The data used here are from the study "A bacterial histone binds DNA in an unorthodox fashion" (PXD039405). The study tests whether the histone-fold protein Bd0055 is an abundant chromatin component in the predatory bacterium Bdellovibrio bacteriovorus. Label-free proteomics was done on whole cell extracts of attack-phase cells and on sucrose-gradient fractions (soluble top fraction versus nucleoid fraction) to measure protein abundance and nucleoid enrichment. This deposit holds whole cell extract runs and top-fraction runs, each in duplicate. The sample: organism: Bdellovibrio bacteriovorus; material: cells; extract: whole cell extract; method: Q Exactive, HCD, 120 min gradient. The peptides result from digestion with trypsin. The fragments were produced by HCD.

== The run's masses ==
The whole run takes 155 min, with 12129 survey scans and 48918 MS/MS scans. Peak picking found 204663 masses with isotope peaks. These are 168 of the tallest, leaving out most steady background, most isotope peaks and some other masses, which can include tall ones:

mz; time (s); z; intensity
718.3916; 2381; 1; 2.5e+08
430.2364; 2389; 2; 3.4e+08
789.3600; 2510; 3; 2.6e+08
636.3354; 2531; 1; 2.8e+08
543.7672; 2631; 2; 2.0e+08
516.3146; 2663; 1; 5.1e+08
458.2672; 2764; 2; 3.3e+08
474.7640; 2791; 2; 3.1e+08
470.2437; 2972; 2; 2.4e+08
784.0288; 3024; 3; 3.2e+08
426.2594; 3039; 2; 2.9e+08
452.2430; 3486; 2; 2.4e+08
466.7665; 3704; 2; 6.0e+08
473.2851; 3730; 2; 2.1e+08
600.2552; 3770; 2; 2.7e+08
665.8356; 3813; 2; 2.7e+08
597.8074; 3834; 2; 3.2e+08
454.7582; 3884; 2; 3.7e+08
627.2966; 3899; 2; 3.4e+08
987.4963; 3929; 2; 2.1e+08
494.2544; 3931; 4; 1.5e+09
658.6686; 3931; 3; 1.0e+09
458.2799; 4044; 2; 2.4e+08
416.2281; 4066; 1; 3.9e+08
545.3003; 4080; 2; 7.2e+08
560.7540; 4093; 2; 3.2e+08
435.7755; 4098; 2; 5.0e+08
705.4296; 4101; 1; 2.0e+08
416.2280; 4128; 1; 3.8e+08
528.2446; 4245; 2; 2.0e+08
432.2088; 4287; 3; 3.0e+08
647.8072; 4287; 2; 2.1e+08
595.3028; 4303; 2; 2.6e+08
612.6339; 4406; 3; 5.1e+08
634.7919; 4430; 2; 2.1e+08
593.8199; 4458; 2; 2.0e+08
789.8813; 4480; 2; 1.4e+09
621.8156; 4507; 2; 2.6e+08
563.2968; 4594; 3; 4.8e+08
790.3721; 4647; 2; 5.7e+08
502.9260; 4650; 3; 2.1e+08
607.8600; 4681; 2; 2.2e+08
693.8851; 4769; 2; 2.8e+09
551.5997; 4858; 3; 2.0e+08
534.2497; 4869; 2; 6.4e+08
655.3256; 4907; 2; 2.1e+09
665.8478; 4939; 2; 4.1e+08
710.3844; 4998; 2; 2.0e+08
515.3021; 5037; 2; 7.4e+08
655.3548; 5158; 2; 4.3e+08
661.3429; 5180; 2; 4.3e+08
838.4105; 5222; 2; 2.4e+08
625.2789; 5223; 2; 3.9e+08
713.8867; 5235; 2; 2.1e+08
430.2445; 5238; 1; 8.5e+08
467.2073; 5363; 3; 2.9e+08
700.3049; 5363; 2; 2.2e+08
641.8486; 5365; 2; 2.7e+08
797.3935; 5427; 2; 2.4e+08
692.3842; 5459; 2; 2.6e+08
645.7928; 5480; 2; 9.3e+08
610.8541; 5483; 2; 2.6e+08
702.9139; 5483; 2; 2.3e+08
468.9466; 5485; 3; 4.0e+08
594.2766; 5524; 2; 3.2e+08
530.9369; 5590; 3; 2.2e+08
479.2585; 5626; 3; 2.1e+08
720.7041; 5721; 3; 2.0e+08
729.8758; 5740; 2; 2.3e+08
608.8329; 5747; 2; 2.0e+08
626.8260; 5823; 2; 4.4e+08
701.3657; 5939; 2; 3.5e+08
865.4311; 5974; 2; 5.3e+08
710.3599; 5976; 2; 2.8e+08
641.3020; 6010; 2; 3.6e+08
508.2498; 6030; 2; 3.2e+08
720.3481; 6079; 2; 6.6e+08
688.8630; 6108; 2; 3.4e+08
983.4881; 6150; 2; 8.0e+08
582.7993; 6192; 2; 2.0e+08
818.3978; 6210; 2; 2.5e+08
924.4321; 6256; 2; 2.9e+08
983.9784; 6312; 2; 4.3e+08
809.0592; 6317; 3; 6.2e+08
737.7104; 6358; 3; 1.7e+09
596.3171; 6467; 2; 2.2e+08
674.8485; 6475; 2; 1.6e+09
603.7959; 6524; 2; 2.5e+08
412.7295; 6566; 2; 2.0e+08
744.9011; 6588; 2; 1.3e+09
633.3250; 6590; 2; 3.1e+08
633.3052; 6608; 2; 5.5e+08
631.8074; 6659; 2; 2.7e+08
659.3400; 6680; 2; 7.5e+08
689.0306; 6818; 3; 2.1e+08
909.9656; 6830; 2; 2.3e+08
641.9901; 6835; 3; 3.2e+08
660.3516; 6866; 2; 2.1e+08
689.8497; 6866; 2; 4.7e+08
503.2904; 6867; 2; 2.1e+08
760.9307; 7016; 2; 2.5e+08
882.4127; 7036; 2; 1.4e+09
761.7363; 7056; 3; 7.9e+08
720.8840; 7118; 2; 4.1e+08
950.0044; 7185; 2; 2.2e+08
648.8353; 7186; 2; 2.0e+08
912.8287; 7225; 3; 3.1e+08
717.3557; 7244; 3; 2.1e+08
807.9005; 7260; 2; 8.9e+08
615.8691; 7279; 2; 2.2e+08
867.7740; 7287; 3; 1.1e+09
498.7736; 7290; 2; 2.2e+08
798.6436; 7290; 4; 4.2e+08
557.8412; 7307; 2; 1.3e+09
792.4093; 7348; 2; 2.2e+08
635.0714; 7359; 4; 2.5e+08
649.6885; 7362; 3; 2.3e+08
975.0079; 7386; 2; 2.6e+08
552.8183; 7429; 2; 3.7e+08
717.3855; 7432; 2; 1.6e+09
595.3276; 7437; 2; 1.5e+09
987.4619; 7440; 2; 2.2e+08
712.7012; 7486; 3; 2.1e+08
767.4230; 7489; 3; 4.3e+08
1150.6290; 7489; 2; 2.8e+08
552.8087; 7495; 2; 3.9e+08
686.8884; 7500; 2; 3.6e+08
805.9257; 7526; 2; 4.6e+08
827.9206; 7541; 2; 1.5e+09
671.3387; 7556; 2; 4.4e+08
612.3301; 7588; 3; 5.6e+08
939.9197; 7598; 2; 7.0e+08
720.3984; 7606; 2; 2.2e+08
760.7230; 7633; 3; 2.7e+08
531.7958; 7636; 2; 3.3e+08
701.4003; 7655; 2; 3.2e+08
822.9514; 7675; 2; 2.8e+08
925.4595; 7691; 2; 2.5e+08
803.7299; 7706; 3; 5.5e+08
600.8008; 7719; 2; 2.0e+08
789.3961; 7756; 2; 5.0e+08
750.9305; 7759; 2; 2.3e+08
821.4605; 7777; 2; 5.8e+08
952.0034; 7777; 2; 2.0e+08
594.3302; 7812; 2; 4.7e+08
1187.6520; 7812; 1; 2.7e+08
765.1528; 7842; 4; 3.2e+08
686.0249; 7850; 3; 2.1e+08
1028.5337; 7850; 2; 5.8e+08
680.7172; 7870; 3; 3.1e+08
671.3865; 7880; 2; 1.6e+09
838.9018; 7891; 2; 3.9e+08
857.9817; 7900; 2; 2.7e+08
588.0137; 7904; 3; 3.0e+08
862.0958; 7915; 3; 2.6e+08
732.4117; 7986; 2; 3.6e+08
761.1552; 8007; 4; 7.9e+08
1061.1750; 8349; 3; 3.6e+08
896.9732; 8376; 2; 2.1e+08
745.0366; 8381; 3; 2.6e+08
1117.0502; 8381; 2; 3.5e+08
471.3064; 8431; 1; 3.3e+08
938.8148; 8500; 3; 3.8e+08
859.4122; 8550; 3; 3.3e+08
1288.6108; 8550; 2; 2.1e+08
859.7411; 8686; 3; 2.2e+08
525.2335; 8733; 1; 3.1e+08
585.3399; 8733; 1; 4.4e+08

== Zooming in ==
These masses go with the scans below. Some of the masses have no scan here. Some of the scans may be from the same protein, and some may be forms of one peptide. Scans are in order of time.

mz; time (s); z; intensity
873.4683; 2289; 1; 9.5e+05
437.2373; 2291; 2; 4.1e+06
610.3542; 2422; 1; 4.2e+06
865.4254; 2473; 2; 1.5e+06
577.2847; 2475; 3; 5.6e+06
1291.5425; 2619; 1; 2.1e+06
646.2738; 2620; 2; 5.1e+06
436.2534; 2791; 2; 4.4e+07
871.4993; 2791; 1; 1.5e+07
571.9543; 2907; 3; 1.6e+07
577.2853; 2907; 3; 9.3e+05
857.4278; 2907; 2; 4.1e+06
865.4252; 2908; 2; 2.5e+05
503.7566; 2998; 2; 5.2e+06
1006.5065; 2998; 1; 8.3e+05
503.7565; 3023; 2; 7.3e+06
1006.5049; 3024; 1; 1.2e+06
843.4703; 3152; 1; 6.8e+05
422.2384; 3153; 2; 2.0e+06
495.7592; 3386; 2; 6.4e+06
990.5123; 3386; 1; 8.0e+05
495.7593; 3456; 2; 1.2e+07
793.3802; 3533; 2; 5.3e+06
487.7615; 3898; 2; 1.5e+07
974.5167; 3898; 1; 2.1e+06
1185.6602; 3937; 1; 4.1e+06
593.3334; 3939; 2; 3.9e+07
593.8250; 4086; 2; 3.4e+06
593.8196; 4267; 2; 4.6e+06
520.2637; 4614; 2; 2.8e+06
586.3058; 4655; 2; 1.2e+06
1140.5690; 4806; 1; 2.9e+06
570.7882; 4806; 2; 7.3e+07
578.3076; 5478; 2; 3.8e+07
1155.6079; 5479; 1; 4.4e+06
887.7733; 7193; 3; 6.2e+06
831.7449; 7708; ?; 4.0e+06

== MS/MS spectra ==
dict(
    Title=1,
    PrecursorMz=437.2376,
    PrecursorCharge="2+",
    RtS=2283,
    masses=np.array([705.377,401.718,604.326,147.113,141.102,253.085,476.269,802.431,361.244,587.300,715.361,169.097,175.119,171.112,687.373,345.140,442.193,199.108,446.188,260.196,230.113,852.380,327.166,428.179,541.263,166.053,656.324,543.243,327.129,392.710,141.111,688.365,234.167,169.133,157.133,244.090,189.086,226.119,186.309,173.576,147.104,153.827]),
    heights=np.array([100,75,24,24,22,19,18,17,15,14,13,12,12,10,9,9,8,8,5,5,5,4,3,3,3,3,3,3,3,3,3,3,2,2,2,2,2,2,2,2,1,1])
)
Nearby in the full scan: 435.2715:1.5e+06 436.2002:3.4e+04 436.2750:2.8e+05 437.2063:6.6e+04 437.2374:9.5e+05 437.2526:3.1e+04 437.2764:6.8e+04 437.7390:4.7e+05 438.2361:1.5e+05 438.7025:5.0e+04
Fragment annotation: y1 +K (147.113), y2 +L (260.196), y3 +T (361.244), y4 +D (476.269), y5 +Q (604.326), y6 +T (705.377), y7 +P (802.431), y7²⁺ (401.718), b2 +AP (169.097), y5-NH3 (587.300), y6-H2O (687.373), y7-H2O²⁺ (392.710), a2 (141.102), internal-PT-CO (171.112), internal-PT (199.108), internal-TQ (230.113), internal-QD (244.090), internal-TQD-H2O (327.129), internal-PTQ (327.166), internal-TQD (345.140), internal-PTQD (442.193), internal-TQDT (446.188), internal-PTQDT (543.243), internal-PTQDTL (656.324)
Suggested sequence: APTQDTLK, almost certain, 99%
From: FecR protein domain-containing protein (Bd2642, Q6MJX4)

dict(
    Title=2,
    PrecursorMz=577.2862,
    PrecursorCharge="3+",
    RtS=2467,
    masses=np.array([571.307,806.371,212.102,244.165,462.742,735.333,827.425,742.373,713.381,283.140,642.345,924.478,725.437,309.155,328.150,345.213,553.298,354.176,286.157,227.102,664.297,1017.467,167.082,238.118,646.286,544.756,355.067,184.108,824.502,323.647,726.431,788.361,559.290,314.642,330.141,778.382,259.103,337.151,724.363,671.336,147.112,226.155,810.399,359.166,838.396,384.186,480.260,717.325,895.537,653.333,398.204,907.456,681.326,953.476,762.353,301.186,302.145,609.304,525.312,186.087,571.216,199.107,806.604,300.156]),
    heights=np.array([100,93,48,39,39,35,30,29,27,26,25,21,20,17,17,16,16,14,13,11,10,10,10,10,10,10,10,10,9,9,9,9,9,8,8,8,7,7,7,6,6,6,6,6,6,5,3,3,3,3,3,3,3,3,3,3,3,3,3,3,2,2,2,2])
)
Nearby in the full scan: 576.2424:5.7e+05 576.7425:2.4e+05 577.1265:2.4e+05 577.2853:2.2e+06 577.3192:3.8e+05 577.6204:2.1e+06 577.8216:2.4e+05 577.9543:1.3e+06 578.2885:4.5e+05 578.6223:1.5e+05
Fragment annotation: y1 +K (147.112), y2 +P (244.165), y3 +T (345.213), y5 +PE (571.307), y5²⁺ (286.157), y6 +A (642.345), y7 +A (713.381), y8 +N (827.425), y9 +P (924.478), y9²⁺ (462.742), b6 (664.297), b7 +A (735.333), b8 +A (806.371), b10 +PN (1017.467), b11²⁺ +A (544.756), y2-H2O (226.155), y5-H2O (553.298), y8-NH3 (810.399), y9-NH3 (907.456), b4-CH4SO (398.204), b6-H2O (646.286), b6-H2O²⁺ (323.647), b7-CH4SO (671.336), b7-H2O (717.325), b7-H2O²⁺ (359.166), b8-CH4SO (742.373), b8-H2O (788.361), internal-PN-CO (184.108), internal-NA (186.087), internal-TP (199.107), internal-PN (212.102), internal-PE (227.102), internal-APN (283.140), internal-PET (328.150), internal-AAPN (354.176)
Suggested sequence: KGEM(+15.99)TTAAPNAAPETPK, almost certain, 99%
From: FecR protein domain-containing protein (Bd2642, Q6MJX4)

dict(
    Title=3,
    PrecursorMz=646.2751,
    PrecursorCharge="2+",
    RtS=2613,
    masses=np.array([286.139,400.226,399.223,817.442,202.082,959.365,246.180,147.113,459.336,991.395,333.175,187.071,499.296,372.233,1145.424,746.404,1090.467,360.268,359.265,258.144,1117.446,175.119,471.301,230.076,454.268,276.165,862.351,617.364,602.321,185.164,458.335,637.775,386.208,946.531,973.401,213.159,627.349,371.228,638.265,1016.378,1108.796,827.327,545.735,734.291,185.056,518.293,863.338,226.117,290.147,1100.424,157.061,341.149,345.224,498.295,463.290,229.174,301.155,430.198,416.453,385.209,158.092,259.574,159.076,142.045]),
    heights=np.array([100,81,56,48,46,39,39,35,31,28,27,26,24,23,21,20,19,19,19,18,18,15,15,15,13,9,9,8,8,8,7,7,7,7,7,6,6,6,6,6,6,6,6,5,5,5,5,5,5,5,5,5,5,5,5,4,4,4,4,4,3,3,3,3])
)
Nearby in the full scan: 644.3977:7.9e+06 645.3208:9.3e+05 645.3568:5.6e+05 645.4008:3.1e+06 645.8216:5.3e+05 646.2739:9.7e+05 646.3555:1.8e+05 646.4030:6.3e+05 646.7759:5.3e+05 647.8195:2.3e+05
Fragment annotation: y1 +K (147.113), y3 +GE (333.175), y6 +TYD(+21.98) (734.291), y7 +Q (862.351), y8 +E (991.395), y9 +V (1090.467), y9²⁺ (545.735), b2 +SN (202.082), b3 +V (301.155), b4 +E (430.198), b8 (959.365), b9 +G (1016.378), b10 +E (1145.424), y2-H2O (258.144), b2-NH3 (185.056)
Suggested sequence: SNVEQTYDGEK plus a sodium ion in place of a proton (+21.982 Da), site not determined, highly likely, 90%
From: FecR protein domain-containing protein (Bd2642, Q6MJX4)

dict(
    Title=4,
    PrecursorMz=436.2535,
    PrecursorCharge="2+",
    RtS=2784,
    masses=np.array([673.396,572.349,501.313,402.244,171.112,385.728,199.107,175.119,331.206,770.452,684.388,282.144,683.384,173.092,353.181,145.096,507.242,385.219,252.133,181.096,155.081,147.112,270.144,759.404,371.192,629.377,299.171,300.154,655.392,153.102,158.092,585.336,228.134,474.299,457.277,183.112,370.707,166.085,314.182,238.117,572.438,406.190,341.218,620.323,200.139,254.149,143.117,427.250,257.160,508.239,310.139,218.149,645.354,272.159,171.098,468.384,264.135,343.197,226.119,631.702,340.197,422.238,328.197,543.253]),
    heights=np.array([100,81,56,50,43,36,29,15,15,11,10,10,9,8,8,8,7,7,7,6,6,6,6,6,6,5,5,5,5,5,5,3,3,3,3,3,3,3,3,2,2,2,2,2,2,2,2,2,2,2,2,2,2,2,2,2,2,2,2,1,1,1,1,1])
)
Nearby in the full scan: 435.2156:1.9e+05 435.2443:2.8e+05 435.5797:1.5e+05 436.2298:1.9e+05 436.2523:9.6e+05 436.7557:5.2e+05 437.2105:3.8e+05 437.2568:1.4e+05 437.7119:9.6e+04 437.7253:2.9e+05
Fragment annotation: y1 +R (175.119), y3 +GV (331.206), y4 +A (402.244), y5 +V (501.313), y6 +A (572.349), y7 +T (673.396), y8 +P (770.452), y8²⁺ (385.728), b2 +TP (199.107), b3 +T (300.154), b4 +A (371.192), y1-NH3 (158.092), y2-NH3 (257.160), y3-NH3 (314.182), y4-NH3 (385.219), y7-H2O (655.392), y7-H2O²⁺ (328.197), b2-H2O (181.096), b3-H2O (282.144), b4-H2O (353.181), a2 (171.112), a3 (272.159), a4 (343.197), prec-H2O²⁺ (427.250), internal-TA-CO (145.096), internal-TA-H2O (155.081), internal-TA (173.092), internal-VAG (228.134), internal-PTA-H2O (252.133), internal-PTA (270.144), internal-AVAG (299.171)
Suggested sequence: TPTAVAGVR, almost certain, 99%
From: FecR protein domain-containing protein (Bd2642, Q6MJX4)

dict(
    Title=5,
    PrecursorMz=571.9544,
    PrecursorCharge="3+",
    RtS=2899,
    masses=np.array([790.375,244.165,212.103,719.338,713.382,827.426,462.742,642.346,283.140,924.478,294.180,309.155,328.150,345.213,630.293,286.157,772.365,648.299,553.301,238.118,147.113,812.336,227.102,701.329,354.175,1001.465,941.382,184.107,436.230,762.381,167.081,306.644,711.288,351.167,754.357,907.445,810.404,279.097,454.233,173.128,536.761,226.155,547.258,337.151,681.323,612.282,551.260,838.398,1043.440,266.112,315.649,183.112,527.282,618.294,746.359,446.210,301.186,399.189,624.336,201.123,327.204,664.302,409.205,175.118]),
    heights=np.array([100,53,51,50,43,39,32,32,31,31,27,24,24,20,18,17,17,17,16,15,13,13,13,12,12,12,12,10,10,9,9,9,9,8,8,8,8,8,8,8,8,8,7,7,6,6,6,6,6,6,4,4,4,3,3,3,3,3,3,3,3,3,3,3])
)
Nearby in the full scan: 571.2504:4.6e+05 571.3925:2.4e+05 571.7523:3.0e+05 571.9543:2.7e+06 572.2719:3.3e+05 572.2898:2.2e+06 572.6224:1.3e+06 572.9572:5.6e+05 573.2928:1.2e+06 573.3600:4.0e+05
Relative to scan 2, the neutral mass is about 16.00 Da lighter. Shared peaks include that scan's y2, y3, y5²⁺, y6, y7, y8, y9 and y9²⁺. Moved by the same mass, divided by the ion's charge: scan 2's b6 to 648.299, b7 to 719.338, b8 to 790.375, b10 to 1001.465, b11²⁺ to 536.761.
Fragment annotation: y1 +K (147.113), y2 +P (244.165), y3 +T (345.213), y5²⁺ +PE (286.157), y6 +A (642.346), y7 +A (713.382), y8 +N (827.426), y9 +P (924.478), y9²⁺ (462.742), b4 (446.210), b5 +T (547.258), b6 +T (648.299), b7 +A (719.338), b8 +A (790.375), b10 +PN (1001.465), b11²⁺ +A (536.761), y2-H2O (226.155), y3-H2O (327.204), y5-H2O (553.301), y6-H2O (624.336), y8-NH3 (810.404), y9-NH3 (907.445), y9-NH3²⁺ (454.233), b6-H2O (630.293), b6-H2O²⁺ (315.649), b7-H2O (701.329), b7-H2O²⁺ (351.167), b8-H2O (772.365), a8 (762.381), internal-PN-CO (184.107), internal-PN (212.103), internal-PE (227.102), internal-APN (283.140), internal-PET (328.150), internal-AAPN (354.175), internal-APET (399.189)
Suggested sequence: KGEMTTAAPNAAPETPK, almost certain, 99%
From: FecR protein domain-containing protein (Bd2642, Q6MJX4)

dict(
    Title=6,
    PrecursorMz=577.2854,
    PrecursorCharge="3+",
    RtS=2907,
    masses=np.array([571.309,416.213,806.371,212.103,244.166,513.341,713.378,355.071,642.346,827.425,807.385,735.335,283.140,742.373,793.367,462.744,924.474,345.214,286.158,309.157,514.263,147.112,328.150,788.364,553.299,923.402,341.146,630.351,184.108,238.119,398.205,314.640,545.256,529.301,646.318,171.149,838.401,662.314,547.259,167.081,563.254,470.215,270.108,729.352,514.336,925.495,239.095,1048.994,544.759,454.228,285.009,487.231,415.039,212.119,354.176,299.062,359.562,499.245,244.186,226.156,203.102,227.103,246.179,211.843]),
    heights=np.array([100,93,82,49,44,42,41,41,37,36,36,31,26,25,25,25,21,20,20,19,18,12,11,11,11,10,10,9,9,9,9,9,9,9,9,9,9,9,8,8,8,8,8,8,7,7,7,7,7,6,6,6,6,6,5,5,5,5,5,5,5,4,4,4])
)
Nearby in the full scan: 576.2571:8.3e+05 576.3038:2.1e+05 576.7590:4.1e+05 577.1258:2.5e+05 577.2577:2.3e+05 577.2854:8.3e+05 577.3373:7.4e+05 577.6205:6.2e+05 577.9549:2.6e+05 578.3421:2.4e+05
The same precursor as scan 2, but 7 min later. Shared peaks include that scan's y3, y5, y5²⁺, y6, y7, y8, y9 and y9²⁺.
Fragment annotation: y1 +K (147.112), y2 +P (244.166), y3 +T (345.214), y5 +PE (571.309), y5²⁺ (286.158), y6 +A (642.346), y7 +A (713.378), y8 +N (827.425), y9 +P (924.474), y9²⁺ (462.744), b5 (563.254), b7 +TA (735.335), b8 +A (806.371), b11²⁺ +PNA (544.759), y2-H2O (226.156), y5-H2O (553.299), y9-NH3²⁺ (454.228), b4-CH4SO (398.205), b8-CH4SO (742.373), b8-H2O (788.364), internal-PN-CO (184.108), internal-TT (203.102), internal-PN (212.103), internal-PE (227.103), internal-APN (283.140), internal-PET (328.150), internal-AAPN (354.176), b11²⁺ M+1 (545.256)
Suggested sequence: KGEM(+15.99)TTAAPNAAPETPK, almost certain, 99%
From: FecR protein domain-containing protein (Bd2642, Q6MJX4)

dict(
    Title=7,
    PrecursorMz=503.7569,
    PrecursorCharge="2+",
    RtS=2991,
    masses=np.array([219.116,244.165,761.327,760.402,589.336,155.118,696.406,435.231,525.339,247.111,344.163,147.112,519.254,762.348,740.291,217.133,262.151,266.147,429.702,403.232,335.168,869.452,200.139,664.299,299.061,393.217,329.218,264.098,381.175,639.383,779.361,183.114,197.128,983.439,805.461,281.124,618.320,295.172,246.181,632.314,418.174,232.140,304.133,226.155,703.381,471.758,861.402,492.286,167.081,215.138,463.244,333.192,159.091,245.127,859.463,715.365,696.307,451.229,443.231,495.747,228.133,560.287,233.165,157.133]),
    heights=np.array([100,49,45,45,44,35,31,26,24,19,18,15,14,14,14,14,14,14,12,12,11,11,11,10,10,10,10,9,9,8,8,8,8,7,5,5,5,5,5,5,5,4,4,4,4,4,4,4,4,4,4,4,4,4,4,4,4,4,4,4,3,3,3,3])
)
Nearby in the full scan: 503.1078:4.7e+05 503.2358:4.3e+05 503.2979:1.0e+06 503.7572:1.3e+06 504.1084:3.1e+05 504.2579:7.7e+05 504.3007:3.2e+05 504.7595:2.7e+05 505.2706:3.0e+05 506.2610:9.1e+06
Fragment annotation: y1 +K (147.112), y2 +V (246.181), y3 +M(+15.99) (393.217), y4 +V (492.286), y5 +P (589.336), y5²⁺ (295.172), y6 +N (703.381), y7 +G (760.402), y8 +V (859.463), b2 +M(+15.99)V (247.111), b3 +G (304.133), b4 +N (418.174), b7 +PVM(+15.99) (761.327), y3-CH4SO (329.218), y5-CH4SO (525.339), y6-CH4SO (639.383), y7-CH4SO (696.406), b2-CH4SO (183.114), b5-CH4SO (451.229), a2 (219.116), prec-CH4SO²⁺ (471.758), internal-PVM(+15.99) (344.163), internal-PVM(+15.99)V (443.231)
Suggested sequence: M(+15.99)VGNPVM(+15.99)VK, almost certain, 99%
From: FecR protein domain-containing protein (Bd2642, Q6MJX4)

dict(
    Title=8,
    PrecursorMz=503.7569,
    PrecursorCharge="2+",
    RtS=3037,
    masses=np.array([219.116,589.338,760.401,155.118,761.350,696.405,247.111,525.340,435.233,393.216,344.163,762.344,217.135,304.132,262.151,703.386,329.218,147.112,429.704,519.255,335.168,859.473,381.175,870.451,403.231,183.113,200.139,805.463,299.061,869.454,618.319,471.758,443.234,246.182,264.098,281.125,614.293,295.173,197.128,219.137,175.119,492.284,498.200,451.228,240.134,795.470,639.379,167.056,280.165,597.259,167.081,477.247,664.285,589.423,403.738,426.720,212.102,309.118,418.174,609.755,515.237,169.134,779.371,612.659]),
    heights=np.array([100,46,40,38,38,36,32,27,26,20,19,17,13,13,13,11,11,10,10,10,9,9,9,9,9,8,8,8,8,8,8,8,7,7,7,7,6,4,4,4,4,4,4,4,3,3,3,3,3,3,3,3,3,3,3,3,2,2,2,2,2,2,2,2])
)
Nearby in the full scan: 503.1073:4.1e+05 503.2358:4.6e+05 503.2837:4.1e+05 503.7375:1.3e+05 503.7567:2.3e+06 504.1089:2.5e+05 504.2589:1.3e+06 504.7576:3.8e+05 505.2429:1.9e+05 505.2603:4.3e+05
Same precursor as scan 7. The peaks in common include scan 7's y2, y3, y4, y5, y5²⁺, y6, y7 and y8.
Fragment annotation: y1 +K (147.112), y2 +V (246.182), y3 +M(+15.99) (393.216), y4 +V (492.284), y5 +P (589.338), y5²⁺ (295.173), y6 +N (703.386), y7 +G (760.401), y8 +V (859.473), b2 +M(+15.99)V (247.111), b3 +G (304.132), b4 +N (418.174), b6 +PV (614.293), y3-CH4SO (329.218), y5-CH4SO (525.340), y6-CH4SO (639.379), y7-CH4SO (696.405), y8-CH4SO (795.470), b2-CH4SO (183.113), b3-CH4SO (240.134), b5-CH4SO (451.228), b5-NH3 (498.200), a2 (219.116), prec-CH4SO²⁺ (471.758), internal-PV-CO (169.134), internal-PV (197.128), internal-NP (212.102), internal-PVM(+15.99) (344.163), internal-PVM(+15.99)V (443.234)
Suggested sequence: M(+15.99)VGNPVM(+15.99)VK, almost certain, 99%
From: FecR protein domain-containing protein (Bd2642, Q6MJX4)

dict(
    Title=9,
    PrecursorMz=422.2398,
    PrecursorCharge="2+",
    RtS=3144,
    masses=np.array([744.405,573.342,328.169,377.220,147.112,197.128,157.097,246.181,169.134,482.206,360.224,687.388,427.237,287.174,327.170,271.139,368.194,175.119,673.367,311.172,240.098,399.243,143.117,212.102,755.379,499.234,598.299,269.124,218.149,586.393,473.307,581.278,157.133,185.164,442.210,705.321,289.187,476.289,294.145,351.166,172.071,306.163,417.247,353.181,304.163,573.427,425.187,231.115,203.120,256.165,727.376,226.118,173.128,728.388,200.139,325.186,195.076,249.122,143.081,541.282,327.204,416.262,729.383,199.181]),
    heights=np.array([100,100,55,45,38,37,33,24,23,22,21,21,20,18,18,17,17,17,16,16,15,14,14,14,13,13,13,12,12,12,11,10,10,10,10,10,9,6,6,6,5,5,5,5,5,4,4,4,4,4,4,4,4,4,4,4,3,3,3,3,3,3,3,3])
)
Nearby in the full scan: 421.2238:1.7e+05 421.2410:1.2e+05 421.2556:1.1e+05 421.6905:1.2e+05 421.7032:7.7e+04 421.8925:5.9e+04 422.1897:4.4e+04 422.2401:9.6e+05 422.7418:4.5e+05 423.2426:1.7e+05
Against scan 7, the neutral mass is about 163.03 Da lighter. Recurring here: that scan's y1 and y2. Moved by the same mass: that scan's b7 to 598.299 (b6 here).
Fragment annotation: y1 +K (147.112), y2 +V (246.181), y3 +M (377.220), y4 +V (476.289), y5 +P (573.342), y5²⁺ (287.174), y6 +N (687.388), y7 +G (744.405), b2 +VG (157.097), b3 +N (271.139), b4 +P (368.194), b6 +VM (598.299), y7-NH3 (727.376), b4-NH3 (351.166), b6-NH3 (581.278), internal-PV-CO (169.134), internal-GN (172.071), internal-PV (197.128), internal-VM-CO (203.120), internal-NP (212.102), internal-VM (231.115), internal-GNP (269.124), internal-NPV (311.172), internal-PVM (328.169), internal-PVMV (427.237), internal-NPVM (442.210)
Suggested sequence: VGNPVMVK, almost certain, 99%
From: FecR protein domain-containing protein (Bd2642, Q6MJX4)

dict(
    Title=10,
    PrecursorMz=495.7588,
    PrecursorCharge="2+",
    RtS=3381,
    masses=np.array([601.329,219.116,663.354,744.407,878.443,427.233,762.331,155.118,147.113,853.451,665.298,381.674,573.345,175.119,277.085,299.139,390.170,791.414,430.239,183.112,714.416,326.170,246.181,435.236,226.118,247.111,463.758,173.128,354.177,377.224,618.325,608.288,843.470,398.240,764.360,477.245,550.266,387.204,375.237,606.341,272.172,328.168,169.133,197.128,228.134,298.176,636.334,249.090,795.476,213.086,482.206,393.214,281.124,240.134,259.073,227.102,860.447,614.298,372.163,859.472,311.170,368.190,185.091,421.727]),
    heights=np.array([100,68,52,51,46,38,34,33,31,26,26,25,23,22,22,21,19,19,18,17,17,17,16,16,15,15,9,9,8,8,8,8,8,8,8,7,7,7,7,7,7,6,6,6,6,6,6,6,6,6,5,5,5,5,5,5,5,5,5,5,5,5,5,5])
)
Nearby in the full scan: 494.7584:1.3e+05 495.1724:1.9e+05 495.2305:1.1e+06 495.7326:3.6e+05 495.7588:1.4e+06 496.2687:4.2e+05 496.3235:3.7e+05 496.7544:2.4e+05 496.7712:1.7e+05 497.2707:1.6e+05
Compared with scan 7, this peptide measures about 16.00 Da lighter. Recurring here: that scan's b2, y1 and y2. Moved by the same mass: that scan's y3 to 377.224, y5 to 573.345, y7 to 744.407, y8 to 843.470.
Fragment annotation: y1 +K (147.113), y2 +V (246.181), y3 +M (377.224), y5 +PV (573.345), y7 +GN (744.407), y8 +V (843.470), b2 +M(+15.99)V (247.111), b6 (614.298), b2-CH4SO (183.112), b3-CH4SO (240.134), b4-CH4SO (354.177), a2 (219.116), prec-CH4SO²⁺ (463.758), internal-NPV (311.170), internal-PVM (328.168), internal-VGNP (368.190)
Suggested sequence: M(+15.99)VGNPVMVK, almost certain, 99%
From: FecR protein domain-containing protein (Bd2642, Q6MJX4)

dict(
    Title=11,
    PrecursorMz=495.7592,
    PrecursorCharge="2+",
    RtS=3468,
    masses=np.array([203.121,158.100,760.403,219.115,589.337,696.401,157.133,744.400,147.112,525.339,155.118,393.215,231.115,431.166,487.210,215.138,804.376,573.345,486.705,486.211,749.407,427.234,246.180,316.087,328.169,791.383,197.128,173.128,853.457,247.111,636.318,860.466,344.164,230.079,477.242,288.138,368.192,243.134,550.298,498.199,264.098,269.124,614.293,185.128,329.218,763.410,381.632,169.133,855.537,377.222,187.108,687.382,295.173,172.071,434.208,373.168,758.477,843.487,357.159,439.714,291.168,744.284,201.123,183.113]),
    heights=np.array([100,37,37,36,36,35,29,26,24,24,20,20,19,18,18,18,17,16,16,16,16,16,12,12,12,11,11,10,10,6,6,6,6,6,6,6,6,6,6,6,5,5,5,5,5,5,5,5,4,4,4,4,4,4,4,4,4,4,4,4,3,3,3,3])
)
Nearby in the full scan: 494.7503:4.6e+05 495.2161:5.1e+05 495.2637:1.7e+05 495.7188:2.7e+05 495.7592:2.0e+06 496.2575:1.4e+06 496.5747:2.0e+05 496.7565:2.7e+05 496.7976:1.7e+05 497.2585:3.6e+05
Against scan 7, this peptide measures about 16.00 Da lighter. Recurring here: scan 7's y1, y2, y3, y5, y5²⁺ and y7. Shifted by that mass: scan 7's b2 to 231.115, b3 to 288.138.
Fragment annotation: y1 +K (147.112), y2 +V (246.180), y3 +M(+15.99) (393.215), y5 +PV (589.337), y5²⁺ (295.173), y7 +GN (760.403), b2 +MV (231.115), b3 +G (288.138), y3-CH4SO (329.218), y5-CH4SO (525.339), y7-CH4SO (696.401), a2 (203.121), internal-GNP (269.124), internal-PVM(+15.99) (344.164), internal-VGNP (368.192)
Suggested sequence: MVGNPVM(+15.99)VK, more likely than not, 70% / M(+15.99)VGNPVMVK, less likely, 25%
The peaks do not settle the modification site.
From: FecR protein domain-containing protein (Bd2642, Q6MJX4)

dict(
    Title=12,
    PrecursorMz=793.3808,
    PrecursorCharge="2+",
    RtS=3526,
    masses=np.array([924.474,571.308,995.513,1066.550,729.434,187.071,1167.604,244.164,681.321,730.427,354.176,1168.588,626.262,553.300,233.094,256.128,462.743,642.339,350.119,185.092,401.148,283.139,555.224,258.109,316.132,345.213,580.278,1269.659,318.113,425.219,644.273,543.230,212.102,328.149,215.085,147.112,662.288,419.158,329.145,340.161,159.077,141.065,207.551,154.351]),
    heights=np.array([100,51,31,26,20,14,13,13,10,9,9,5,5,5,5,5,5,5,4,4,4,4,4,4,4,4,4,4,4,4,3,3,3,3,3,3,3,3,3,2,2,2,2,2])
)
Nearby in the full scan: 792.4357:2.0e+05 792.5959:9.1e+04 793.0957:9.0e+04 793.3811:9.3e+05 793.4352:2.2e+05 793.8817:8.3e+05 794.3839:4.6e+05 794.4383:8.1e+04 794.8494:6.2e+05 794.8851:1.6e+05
Against scan 5, this peptide measures about 128.09 Da lighter. The peaks in common include scan 5's y1, y2, y3, y6, y9 and y9²⁺. Moved by the same mass: scan 5's b4 to 318.113 (b3 here), b5 to 419.158 (b4 here), b8 to 662.288 (b7 here).
Fragment annotation: y1 +K (147.112), y2 +P (244.164), y3 +T (345.213), y5 +PE (571.308), y6 +A (642.339), y9 +PNA (924.474), y9²⁺ (462.743), y10 +A (995.513), y11 +A (1066.550), y12 +T (1167.604), b2 +GE (187.071), b3 +M (318.113), b4 +T (419.158), b7 +TAA (662.288), y5-H2O (553.300), b4-H2O (401.148), b7-H2O (644.273), a2 (159.077), internal-PN (212.102), internal-MT-H2O (215.085), internal-MT (233.094), internal-APN (283.139), internal-PET (328.149), internal-AAPN (354.176)
Suggested sequence: GEMTTAAPNAAPETPK, almost certain, 99%
From: FecR protein domain-containing protein (Bd2642, Q6MJX4)

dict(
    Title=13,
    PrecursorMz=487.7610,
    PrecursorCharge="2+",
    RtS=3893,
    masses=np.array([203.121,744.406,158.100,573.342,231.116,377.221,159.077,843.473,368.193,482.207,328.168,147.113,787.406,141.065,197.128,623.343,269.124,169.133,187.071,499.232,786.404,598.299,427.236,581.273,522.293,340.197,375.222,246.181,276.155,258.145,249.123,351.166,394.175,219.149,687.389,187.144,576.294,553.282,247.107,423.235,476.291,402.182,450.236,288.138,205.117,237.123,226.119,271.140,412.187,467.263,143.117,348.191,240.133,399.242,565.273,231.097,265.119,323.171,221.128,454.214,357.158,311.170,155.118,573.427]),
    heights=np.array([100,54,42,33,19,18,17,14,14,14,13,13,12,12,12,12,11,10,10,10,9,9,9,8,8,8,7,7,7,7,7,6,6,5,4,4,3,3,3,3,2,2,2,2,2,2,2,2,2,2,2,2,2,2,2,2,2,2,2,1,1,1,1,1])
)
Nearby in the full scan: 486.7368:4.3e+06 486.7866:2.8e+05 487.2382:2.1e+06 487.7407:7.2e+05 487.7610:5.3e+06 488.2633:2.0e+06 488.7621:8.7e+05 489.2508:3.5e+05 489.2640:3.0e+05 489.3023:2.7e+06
Against scan 10, this peptide measures about 16.00 Da lighter. Shared peaks include scan 10's y1, y2, y3, y5, y7 and y8. Shifted by that mass: that scan's b2 to 231.116, b6 to 598.299.
Fragment annotation: y1 +K (147.113), y2 +V (246.181), y3 +M (377.221), y4 +V (476.291), y5 +P (573.342), y6 +N (687.389), y7 +G (744.406), y8 +V (843.473), b2 +MV (231.116), b3 +G (288.138), b4 +N (402.182), b5 +P (499.232), b6 +V (598.299), b5-NH3 (482.207), b6-NH3 (581.273), a2 (203.121), internal-PV-CO (169.133), internal-PV (197.128), internal-GNP (269.124), internal-VGN (271.140), internal-NPV (311.170), internal-PVM (328.168), internal-VGNP (368.193), internal-PVMV (427.236)
Suggested sequence: MVGNPVMVK, almost certain, 99%
From: FecR protein domain-containing protein (Bd2642, Q6MJX4)
Probably mixed in: GEYTFVEK, 2+, precursor 486.74. Ions: b2 (187.071), y2 (276.155), y3 (375.222), y4 (522.293), y5 (623.343), y6 (786.404)

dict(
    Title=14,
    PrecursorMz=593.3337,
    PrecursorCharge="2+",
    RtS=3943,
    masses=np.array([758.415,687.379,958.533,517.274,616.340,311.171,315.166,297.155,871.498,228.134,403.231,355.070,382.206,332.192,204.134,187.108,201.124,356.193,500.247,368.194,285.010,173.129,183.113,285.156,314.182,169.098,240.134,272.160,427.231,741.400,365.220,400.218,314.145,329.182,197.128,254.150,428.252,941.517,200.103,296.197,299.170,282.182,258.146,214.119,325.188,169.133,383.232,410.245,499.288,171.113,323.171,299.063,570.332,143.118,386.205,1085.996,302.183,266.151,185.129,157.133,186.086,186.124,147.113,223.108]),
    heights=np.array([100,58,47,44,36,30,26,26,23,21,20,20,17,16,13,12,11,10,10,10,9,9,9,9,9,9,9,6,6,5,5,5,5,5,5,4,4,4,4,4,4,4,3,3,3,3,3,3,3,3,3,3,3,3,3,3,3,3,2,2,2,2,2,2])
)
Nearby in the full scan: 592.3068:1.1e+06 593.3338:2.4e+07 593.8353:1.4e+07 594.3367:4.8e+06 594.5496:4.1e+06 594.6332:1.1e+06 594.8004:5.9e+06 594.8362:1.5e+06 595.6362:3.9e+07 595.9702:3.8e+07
Fragment annotation: y1 +K (147.113), y2 +G (204.134), y3 +Q (332.192), y4 +A (403.231), y5 +N (517.274), y6 +V (616.340), y7 +A (687.379), y8 +A (758.415), y9 +L (871.498), y10 +S (958.533), b3 +GAV (228.134), b4 +S (315.166), b5 +L (428.252), b6 +A (499.288), y2-H2O (186.124), y2-NH3 (187.108), y3-H2O (314.182), y4-NH3 (386.205), y5-NH3 (500.247), b4-H2O (297.155), internal-AV-CO (143.118), internal-LA-CO (157.133), internal-AV (171.113), internal-SL-CO (173.129), internal-SL-H2O (183.113), internal-LA (185.129), internal-NA (186.086), internal-AQ (200.103), internal-SL (201.124), internal-VN (214.119), internal-AVS-H2O (240.134), internal-SLA-H2O (254.150), internal-AVS (258.146), internal-SLA (272.160), internal-AVN (285.156), internal-NAQ (314.145), internal-AAVN (356.193)
Suggested sequence: GAVSLAAVNAQGK, almost certain, 99%
From: FecR protein domain-containing protein (Bd2642, Q6MJX4)

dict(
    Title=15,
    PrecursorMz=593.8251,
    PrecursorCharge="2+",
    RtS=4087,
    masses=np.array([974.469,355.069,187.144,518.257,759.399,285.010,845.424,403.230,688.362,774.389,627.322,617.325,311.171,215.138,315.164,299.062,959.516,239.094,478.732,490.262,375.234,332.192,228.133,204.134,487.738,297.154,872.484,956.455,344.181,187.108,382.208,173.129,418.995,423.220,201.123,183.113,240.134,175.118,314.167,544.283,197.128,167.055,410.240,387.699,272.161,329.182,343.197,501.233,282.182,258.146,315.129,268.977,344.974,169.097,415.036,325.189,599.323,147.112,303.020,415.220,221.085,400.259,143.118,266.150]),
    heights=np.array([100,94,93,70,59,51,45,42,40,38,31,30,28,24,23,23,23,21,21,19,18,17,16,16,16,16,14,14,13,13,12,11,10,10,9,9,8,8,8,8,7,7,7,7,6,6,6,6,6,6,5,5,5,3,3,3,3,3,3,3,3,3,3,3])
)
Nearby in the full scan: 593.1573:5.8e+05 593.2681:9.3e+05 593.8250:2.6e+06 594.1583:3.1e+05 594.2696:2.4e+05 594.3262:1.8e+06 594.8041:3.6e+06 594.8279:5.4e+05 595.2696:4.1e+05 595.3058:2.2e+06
Compared with scan 14, the neutral mass is about 0.98 Da heavier. Recurring here: scan 14's b3, b4, y1, y2, y3 and y4. Shifted by that mass: scan 14's y5 to 518.257, y6 to 617.325, y7 to 688.362, y8 to 759.399, y9 to 872.484.
Fragment annotation: y1 +K (147.112), y2 +G (204.134), y3 +Q (332.192), y4 +A (403.230), y5 +N(+0.98) (518.257), y6 +V (617.325), y7 +A (688.362), y8 +A (759.399), y9 +L (872.484), y10 +S (959.516), b3 +GAV (228.133), b4 +S (315.164), y2-NH3 (187.108), y5-NH3 (501.233), b4-H2O (297.154), b5-H2O (410.240), internal-AVS-H2O (240.134), internal-AVS (258.146), internal-SLA (272.161), internal-N(+0.98)AQ (315.129), internal-SLAA (343.197)
Suggested sequence: GAVSLAAVN(+0.98)AQGK, almost certain, 99%
From: FecR protein domain-containing protein (Bd2642, Q6MJX4)

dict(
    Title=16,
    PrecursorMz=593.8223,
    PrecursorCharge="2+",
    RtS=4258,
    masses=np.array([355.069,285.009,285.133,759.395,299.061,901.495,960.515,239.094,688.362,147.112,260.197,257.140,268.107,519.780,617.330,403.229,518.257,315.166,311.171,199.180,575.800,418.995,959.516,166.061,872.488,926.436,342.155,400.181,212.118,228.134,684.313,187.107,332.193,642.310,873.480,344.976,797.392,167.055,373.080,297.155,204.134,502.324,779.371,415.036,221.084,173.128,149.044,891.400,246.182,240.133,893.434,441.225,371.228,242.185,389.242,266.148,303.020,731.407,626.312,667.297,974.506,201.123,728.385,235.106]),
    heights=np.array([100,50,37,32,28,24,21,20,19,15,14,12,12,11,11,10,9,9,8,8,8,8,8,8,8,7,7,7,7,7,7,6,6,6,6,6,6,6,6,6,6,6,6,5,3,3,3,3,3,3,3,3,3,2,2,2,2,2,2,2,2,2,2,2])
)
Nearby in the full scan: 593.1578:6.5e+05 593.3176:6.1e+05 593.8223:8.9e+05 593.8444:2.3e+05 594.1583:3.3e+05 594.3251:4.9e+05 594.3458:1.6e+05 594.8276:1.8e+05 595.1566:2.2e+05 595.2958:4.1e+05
Same precursor as scan 15, but 3 min later. Shared peaks include scan 15's y3, y4, y5, y6, y7, y8, y9 and y10.
Fragment annotation: y1 +K (147.112), y2 +G (204.134), y3 +Q (332.193), y4 +A (403.229), y5 +N(+0.98) (518.257), y6 +V (617.330), y7 +A (688.362), y8 +A (759.395), y9 +L (872.488), y10 +S (959.516), b3 +GAV (228.134), b4 +S (315.166), y2-NH3 (187.107), b4-H2O (297.155), internal-AVSL (371.228)
Suggested sequence: GAVSLAAVN(+0.98)AQGK, almost certain, 99%
From: FecR protein domain-containing protein (Bd2642, Q6MJX4)
Probably mixed in: FHGVQDIEIK, 2+, precursor 593.32. Ions: y2 (260.197), b2 (285.133), b3 (342.155), y3 (389.242), b4 (441.225), y4 (502.324), b6 (684.313), b7 (797.392), y8 (901.495), b8 (926.436)

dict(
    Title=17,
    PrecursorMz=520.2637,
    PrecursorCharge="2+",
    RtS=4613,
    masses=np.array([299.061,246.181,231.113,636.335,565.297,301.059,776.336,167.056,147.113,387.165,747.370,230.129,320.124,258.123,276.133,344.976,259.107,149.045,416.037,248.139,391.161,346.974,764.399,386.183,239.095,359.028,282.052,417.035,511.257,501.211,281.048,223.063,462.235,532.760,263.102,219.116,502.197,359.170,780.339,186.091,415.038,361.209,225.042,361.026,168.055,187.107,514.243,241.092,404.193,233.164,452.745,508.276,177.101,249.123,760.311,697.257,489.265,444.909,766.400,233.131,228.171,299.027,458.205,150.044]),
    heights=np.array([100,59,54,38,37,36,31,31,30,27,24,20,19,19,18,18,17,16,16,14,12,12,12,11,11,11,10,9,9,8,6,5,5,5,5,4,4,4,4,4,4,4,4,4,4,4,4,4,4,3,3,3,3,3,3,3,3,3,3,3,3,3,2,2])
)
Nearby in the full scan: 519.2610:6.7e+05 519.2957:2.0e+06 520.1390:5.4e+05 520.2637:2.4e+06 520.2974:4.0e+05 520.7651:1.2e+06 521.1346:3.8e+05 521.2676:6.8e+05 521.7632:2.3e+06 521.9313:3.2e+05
Fragment annotation: y1 +K (147.113), y2 +V (246.181), y3 +D (361.209), y4 +F (508.276), y5 +G (565.297), y6 +A (636.335), y7 +Q (764.399), b2 +QF (276.133), b3 +Q (404.193), y2-H2O (228.171), y7-NH3 (747.370), b2-H2O (258.123), b2-NH3 (259.107), b3-H2O (386.183), b3-NH3 (387.165), b4-NH3 (458.205), b5-H2O (514.243), b7-H2O (776.336), a2 (248.139), prec-H2O²⁺ (511.257), internal-FD (263.102), internal-GFD (320.124), internal-AGFD (391.161)
Suggested sequence: QFQAGFDVK, almost certain, 99%
From: FecR protein domain-containing protein (Bd2642, Q6MJX4)

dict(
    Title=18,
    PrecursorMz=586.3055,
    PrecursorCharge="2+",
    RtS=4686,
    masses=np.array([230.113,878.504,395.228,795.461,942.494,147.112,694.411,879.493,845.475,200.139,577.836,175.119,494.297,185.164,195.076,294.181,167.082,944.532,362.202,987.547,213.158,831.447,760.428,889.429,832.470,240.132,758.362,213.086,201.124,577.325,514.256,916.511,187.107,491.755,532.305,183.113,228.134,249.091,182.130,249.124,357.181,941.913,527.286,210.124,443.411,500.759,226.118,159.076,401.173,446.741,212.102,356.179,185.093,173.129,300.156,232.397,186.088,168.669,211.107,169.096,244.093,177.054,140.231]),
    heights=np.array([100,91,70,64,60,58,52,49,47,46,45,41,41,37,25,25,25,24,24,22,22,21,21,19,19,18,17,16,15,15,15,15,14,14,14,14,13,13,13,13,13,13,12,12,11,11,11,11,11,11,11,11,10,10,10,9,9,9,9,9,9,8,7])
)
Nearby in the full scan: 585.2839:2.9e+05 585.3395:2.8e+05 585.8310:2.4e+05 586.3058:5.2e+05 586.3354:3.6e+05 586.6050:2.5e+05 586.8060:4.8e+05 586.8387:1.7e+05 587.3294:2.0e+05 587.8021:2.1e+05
Fragment annotation: y1 +K (147.112), y2 +F (294.181), y3 +T (395.228), y4 +V (494.297), y6 +SI (694.411), y7 +T (795.461), y8 +M(+15.99) (942.494), b2 +TQ (230.113), b2-H2O (212.102), b2-NH3 (213.086)
Suggested sequence: TQM(+15.99)TSIVTFK, almost certain, 99%
From: FecR protein domain-containing protein (Bd2642, Q6MJX4)

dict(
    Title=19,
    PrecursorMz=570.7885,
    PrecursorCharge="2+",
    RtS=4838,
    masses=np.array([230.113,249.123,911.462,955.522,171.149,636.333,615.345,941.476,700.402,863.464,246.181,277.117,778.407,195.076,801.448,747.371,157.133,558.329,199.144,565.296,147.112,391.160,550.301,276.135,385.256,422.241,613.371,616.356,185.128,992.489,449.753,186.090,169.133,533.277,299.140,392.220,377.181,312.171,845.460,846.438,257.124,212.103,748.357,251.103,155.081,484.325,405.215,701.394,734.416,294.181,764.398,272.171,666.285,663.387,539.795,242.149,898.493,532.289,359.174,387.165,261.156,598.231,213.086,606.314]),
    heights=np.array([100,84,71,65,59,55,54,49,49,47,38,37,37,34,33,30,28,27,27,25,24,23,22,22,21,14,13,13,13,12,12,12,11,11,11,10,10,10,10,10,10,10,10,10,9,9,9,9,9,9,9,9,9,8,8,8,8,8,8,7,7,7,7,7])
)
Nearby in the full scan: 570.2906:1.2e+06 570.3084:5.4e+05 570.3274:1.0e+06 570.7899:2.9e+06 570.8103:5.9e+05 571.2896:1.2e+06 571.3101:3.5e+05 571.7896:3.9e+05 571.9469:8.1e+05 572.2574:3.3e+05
Against scan 17, the neutral mass is about 101.05 Da heavier. Recurring here: scan 17's y1, y2, y5, y6 and y7. Shifted by that mass: scan 17's b2 to 377.181 (b3 here).
Fragment annotation: y1 +K (147.112), y2 +V (246.181), y5 +GFD (565.296), y6 +A (636.333), y7 +Q (764.398), y8 +F (911.462), b2 +TQ (230.113), b3 +F (377.181), y7-NH3 (747.371), b2-H2O (212.103), b2-NH3 (213.086), b3-H2O (359.174), internal-QAG (257.124), internal-AGF (276.135), internal-AGFD (391.160)
Suggested sequence: TQFQAGFDVK, almost certain, 99%
From: FecR protein domain-containing protein (Bd2642, Q6MJX4)

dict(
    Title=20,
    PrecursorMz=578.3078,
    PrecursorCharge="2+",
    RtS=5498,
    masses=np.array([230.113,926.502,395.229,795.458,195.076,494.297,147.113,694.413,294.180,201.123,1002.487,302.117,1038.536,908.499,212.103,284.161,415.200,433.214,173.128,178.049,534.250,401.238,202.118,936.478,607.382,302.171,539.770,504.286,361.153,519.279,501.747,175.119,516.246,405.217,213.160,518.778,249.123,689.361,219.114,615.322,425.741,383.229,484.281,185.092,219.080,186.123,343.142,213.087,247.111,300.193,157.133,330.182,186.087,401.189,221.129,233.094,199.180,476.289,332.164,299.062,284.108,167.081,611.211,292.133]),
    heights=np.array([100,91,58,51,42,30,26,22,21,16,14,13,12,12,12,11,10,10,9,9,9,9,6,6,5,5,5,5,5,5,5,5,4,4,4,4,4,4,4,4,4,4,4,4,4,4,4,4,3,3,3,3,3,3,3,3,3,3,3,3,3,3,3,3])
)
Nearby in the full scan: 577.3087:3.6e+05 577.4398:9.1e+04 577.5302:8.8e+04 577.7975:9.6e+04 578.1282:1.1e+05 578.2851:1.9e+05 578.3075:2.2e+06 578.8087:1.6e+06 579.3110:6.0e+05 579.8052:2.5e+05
Relative to scan 18, the neutral mass is about 16.00 Da lighter. The peaks in common include that scan's b2, y1, y2, y3, y4, y6 and y7. Shifted by that mass: that scan's y8 to 926.502.
Fragment annotation: y1 +K (147.113), y2 +F (294.180), y3 +T (395.229), y4 +V (494.297), y5 +I (607.382), y6 +S (694.413), y7 +T (795.458), y8 +M (926.502), b2 +TQ (230.113), b3 +M (361.153), y4-H2O (476.289), y9-H2O²⁺ (518.778), b2-H2O (212.103), b2-NH3 (213.087), b3-H2O (343.142), a2 (202.118), internal-SI-CO (173.128), internal-SI (201.123), internal-IV (213.160), internal-TF-CO (221.129), internal-MT (233.094), internal-TF (249.123), internal-TSI-H2O (284.161), internal-SIV (300.193), internal-TSI (302.171), internal-TSIV (401.238), internal-MTSI (433.214), y9-H2O²⁺ M+1 (519.279)
Suggested sequence: TQMTSIVTFK, almost certain, 99%
From: FecR protein domain-containing protein (Bd2642, Q6MJX4)

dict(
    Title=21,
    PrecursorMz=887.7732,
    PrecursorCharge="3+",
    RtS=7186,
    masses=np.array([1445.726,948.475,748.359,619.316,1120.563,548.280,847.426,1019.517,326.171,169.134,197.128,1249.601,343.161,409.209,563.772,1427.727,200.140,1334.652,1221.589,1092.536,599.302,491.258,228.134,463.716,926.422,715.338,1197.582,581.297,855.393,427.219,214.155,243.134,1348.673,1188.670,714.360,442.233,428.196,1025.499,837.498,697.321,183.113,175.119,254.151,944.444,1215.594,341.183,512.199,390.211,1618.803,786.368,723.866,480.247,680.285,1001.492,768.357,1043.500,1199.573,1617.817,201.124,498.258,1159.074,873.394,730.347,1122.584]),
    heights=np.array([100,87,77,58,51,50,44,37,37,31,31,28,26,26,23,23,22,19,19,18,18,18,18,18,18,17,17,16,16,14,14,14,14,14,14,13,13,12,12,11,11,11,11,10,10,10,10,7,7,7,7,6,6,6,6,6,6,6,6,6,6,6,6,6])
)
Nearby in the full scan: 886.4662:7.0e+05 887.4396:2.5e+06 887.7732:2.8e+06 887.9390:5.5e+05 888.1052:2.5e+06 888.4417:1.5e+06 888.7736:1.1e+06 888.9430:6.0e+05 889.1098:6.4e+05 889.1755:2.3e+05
Fragment annotation: y1 +R (175.119), y3 +NT (390.211), y4 +T (491.258), y5 +G (548.280), y6 +A (619.316), y7 +E (748.359), y8 +V (847.426), y9 +T (948.475), y10 +A (1019.517), y11 +T (1120.563), y12 +E (1249.601), y13 +V (1348.673), y14 +P (1445.726), y16 +TA (1617.817), b8 (786.368), b9 +S (873.394), b10 +A (944.444), b11 +V (1043.500), b13 +TA (1215.594), y7-H2O (730.347), y10-H2O (1001.492), y14-H2O (1427.727), y14-H2O²⁺ (714.360), b5-NH3 (512.199), b7-H2O (697.321), b8-H2O (768.357), b9-H2O (855.393), b10-H2O (926.422), b11-H2O (1025.499), b13-H2O (1197.582), a2 (214.155), internal-PV-CO (169.134), internal-VT-H2O (183.113), internal-PV (197.128), internal-VT (201.124), internal-PVE (326.171), internal-PVET (427.219), internal-PVETA (498.258), internal-PVETAT (599.302)
Suggested sequence: QIDGDSVASAVTAPVETATVEAGTNTR selected as M+1, almost certain, 99%
From: FecR protein domain-containing protein (Bd2642, Q6MJX4)

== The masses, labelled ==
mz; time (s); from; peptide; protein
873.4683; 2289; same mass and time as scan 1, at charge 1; APTQDTLK; FecR protein domain-containing protein (Q6MJX4)
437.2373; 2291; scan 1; APTQDTLK; FecR protein domain-containing protein (Q6MJX4)
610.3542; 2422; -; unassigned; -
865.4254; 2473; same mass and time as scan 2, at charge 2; KGEM(+15.99)TTAAPNAAPETPK; FecR protein domain-containing protein (Q6MJX4)
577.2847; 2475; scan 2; KGEM(+15.99)TTAAPNAAPETPK; FecR protein domain-containing protein (Q6MJX4)
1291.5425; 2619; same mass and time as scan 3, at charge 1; SNVEQTYDGEK + a sodium ion in place of a proton (+21.982 Da) (site open); FecR protein domain-containing protein (Q6MJX4)
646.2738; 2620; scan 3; SNVEQTYDGEK with a sodium ion in place of a proton (+21.982 Da); the site is not settled; FecR protein domain-containing protein (Q6MJX4)
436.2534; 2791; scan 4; TPTAVAGVR; FecR protein domain-containing protein (Q6MJX4)
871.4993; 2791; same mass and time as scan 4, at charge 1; TPTAVAGVR; FecR protein domain-containing protein (Q6MJX4)
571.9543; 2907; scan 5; KGEMTTAAPNAAPETPK; FecR protein domain-containing protein (Q6MJX4)
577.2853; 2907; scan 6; KGEM(+15.99)TTAAPNAAPETPK; FecR protein domain-containing protein (Q6MJX4)
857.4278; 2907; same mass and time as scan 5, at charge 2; KGEMTTAAPNAAPETPK; FecR protein domain-containing protein (Q6MJX4)
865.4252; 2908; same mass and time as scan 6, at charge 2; KGEM(+15.99)TTAAPNAAPETPK; FecR protein domain-containing protein (Q6MJX4)
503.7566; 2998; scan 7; M(+15.99)VGNPVM(+15.99)VK; FecR protein domain-containing protein (Q6MJX4)
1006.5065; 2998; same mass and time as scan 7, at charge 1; M(+15.99)VGNPVM(+15.99)VK; FecR protein domain-containing protein (Q6MJX4)
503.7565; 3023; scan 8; M(+15.99)VGNPVM(+15.99)VK; FecR protein domain-containing protein (Q6MJX4)
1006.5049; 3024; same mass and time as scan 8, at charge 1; M(+15.99)VGNPVM(+15.99)VK; FecR protein domain-containing protein (Q6MJX4)
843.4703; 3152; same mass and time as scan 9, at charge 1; VGNPVMVK; FecR protein domain-containing protein (Q6MJX4)
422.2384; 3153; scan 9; VGNPVMVK; FecR protein domain-containing protein (Q6MJX4)
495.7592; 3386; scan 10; M(+15.99)VGNPVMVK; FecR protein domain-containing protein (Q6MJX4)
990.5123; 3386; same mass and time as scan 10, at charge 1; M(+15.99)VGNPVMVK; FecR protein domain-containing protein (Q6MJX4)
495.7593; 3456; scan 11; MVGNPVM(+15.99)VK (site uncertain); FecR protein domain-containing protein (Q6MJX4)
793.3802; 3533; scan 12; GEMTTAAPNAAPETPK; FecR protein domain-containing protein (Q6MJX4)
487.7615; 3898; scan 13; MVGNPVMVK; FecR protein domain-containing protein (Q6MJX4)
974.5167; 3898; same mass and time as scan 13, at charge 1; MVGNPVMVK; FecR protein domain-containing protein (Q6MJX4)
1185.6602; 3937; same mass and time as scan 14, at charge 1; GAVSLAAVNAQGK; FecR protein domain-containing protein (Q6MJX4)
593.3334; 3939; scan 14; GAVSLAAVNAQGK; FecR protein domain-containing protein (Q6MJX4)
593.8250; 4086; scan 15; GAVSLAAVN(+0.98)AQGK; FecR protein domain-containing protein (Q6MJX4)
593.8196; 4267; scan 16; GAVSLAAVN(+0.98)AQGK; FecR protein domain-containing protein (Q6MJX4)
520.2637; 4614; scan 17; QFQAGFDVK; FecR protein domain-containing protein (Q6MJX4)
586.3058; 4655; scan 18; TQM(+15.99)TSIVTFK; FecR protein domain-containing protein (Q6MJX4)
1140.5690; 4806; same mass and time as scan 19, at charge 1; TQFQAGFDVK; FecR protein domain-containing protein (Q6MJX4)
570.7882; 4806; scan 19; TQFQAGFDVK; FecR protein domain-containing protein (Q6MJX4)
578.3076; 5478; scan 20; TQMTSIVTFK; FecR protein domain-containing protein (Q6MJX4)
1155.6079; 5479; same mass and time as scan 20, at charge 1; TQMTSIVTFK; FecR protein domain-containing protein (Q6MJX4)
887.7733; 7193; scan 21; QIDGDSVASAVTAPVETATVEAGTNTR selected as M+1; FecR protein domain-containing protein (Q6MJX4)
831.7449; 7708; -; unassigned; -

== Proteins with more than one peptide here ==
- Scans 1, 2, 3, 4, 5, 6, 7, 8, 9, 10, 11, 12, 13, 14, 15, 16, 17, 18, 19, 20 and 21: 12 peptides of FecR protein domain-containing protein (Bd2642, Q6MJX4). These scans cover residues 109-119, 126-134, 136-194, 203-229 and 279-286 of its 305 residues.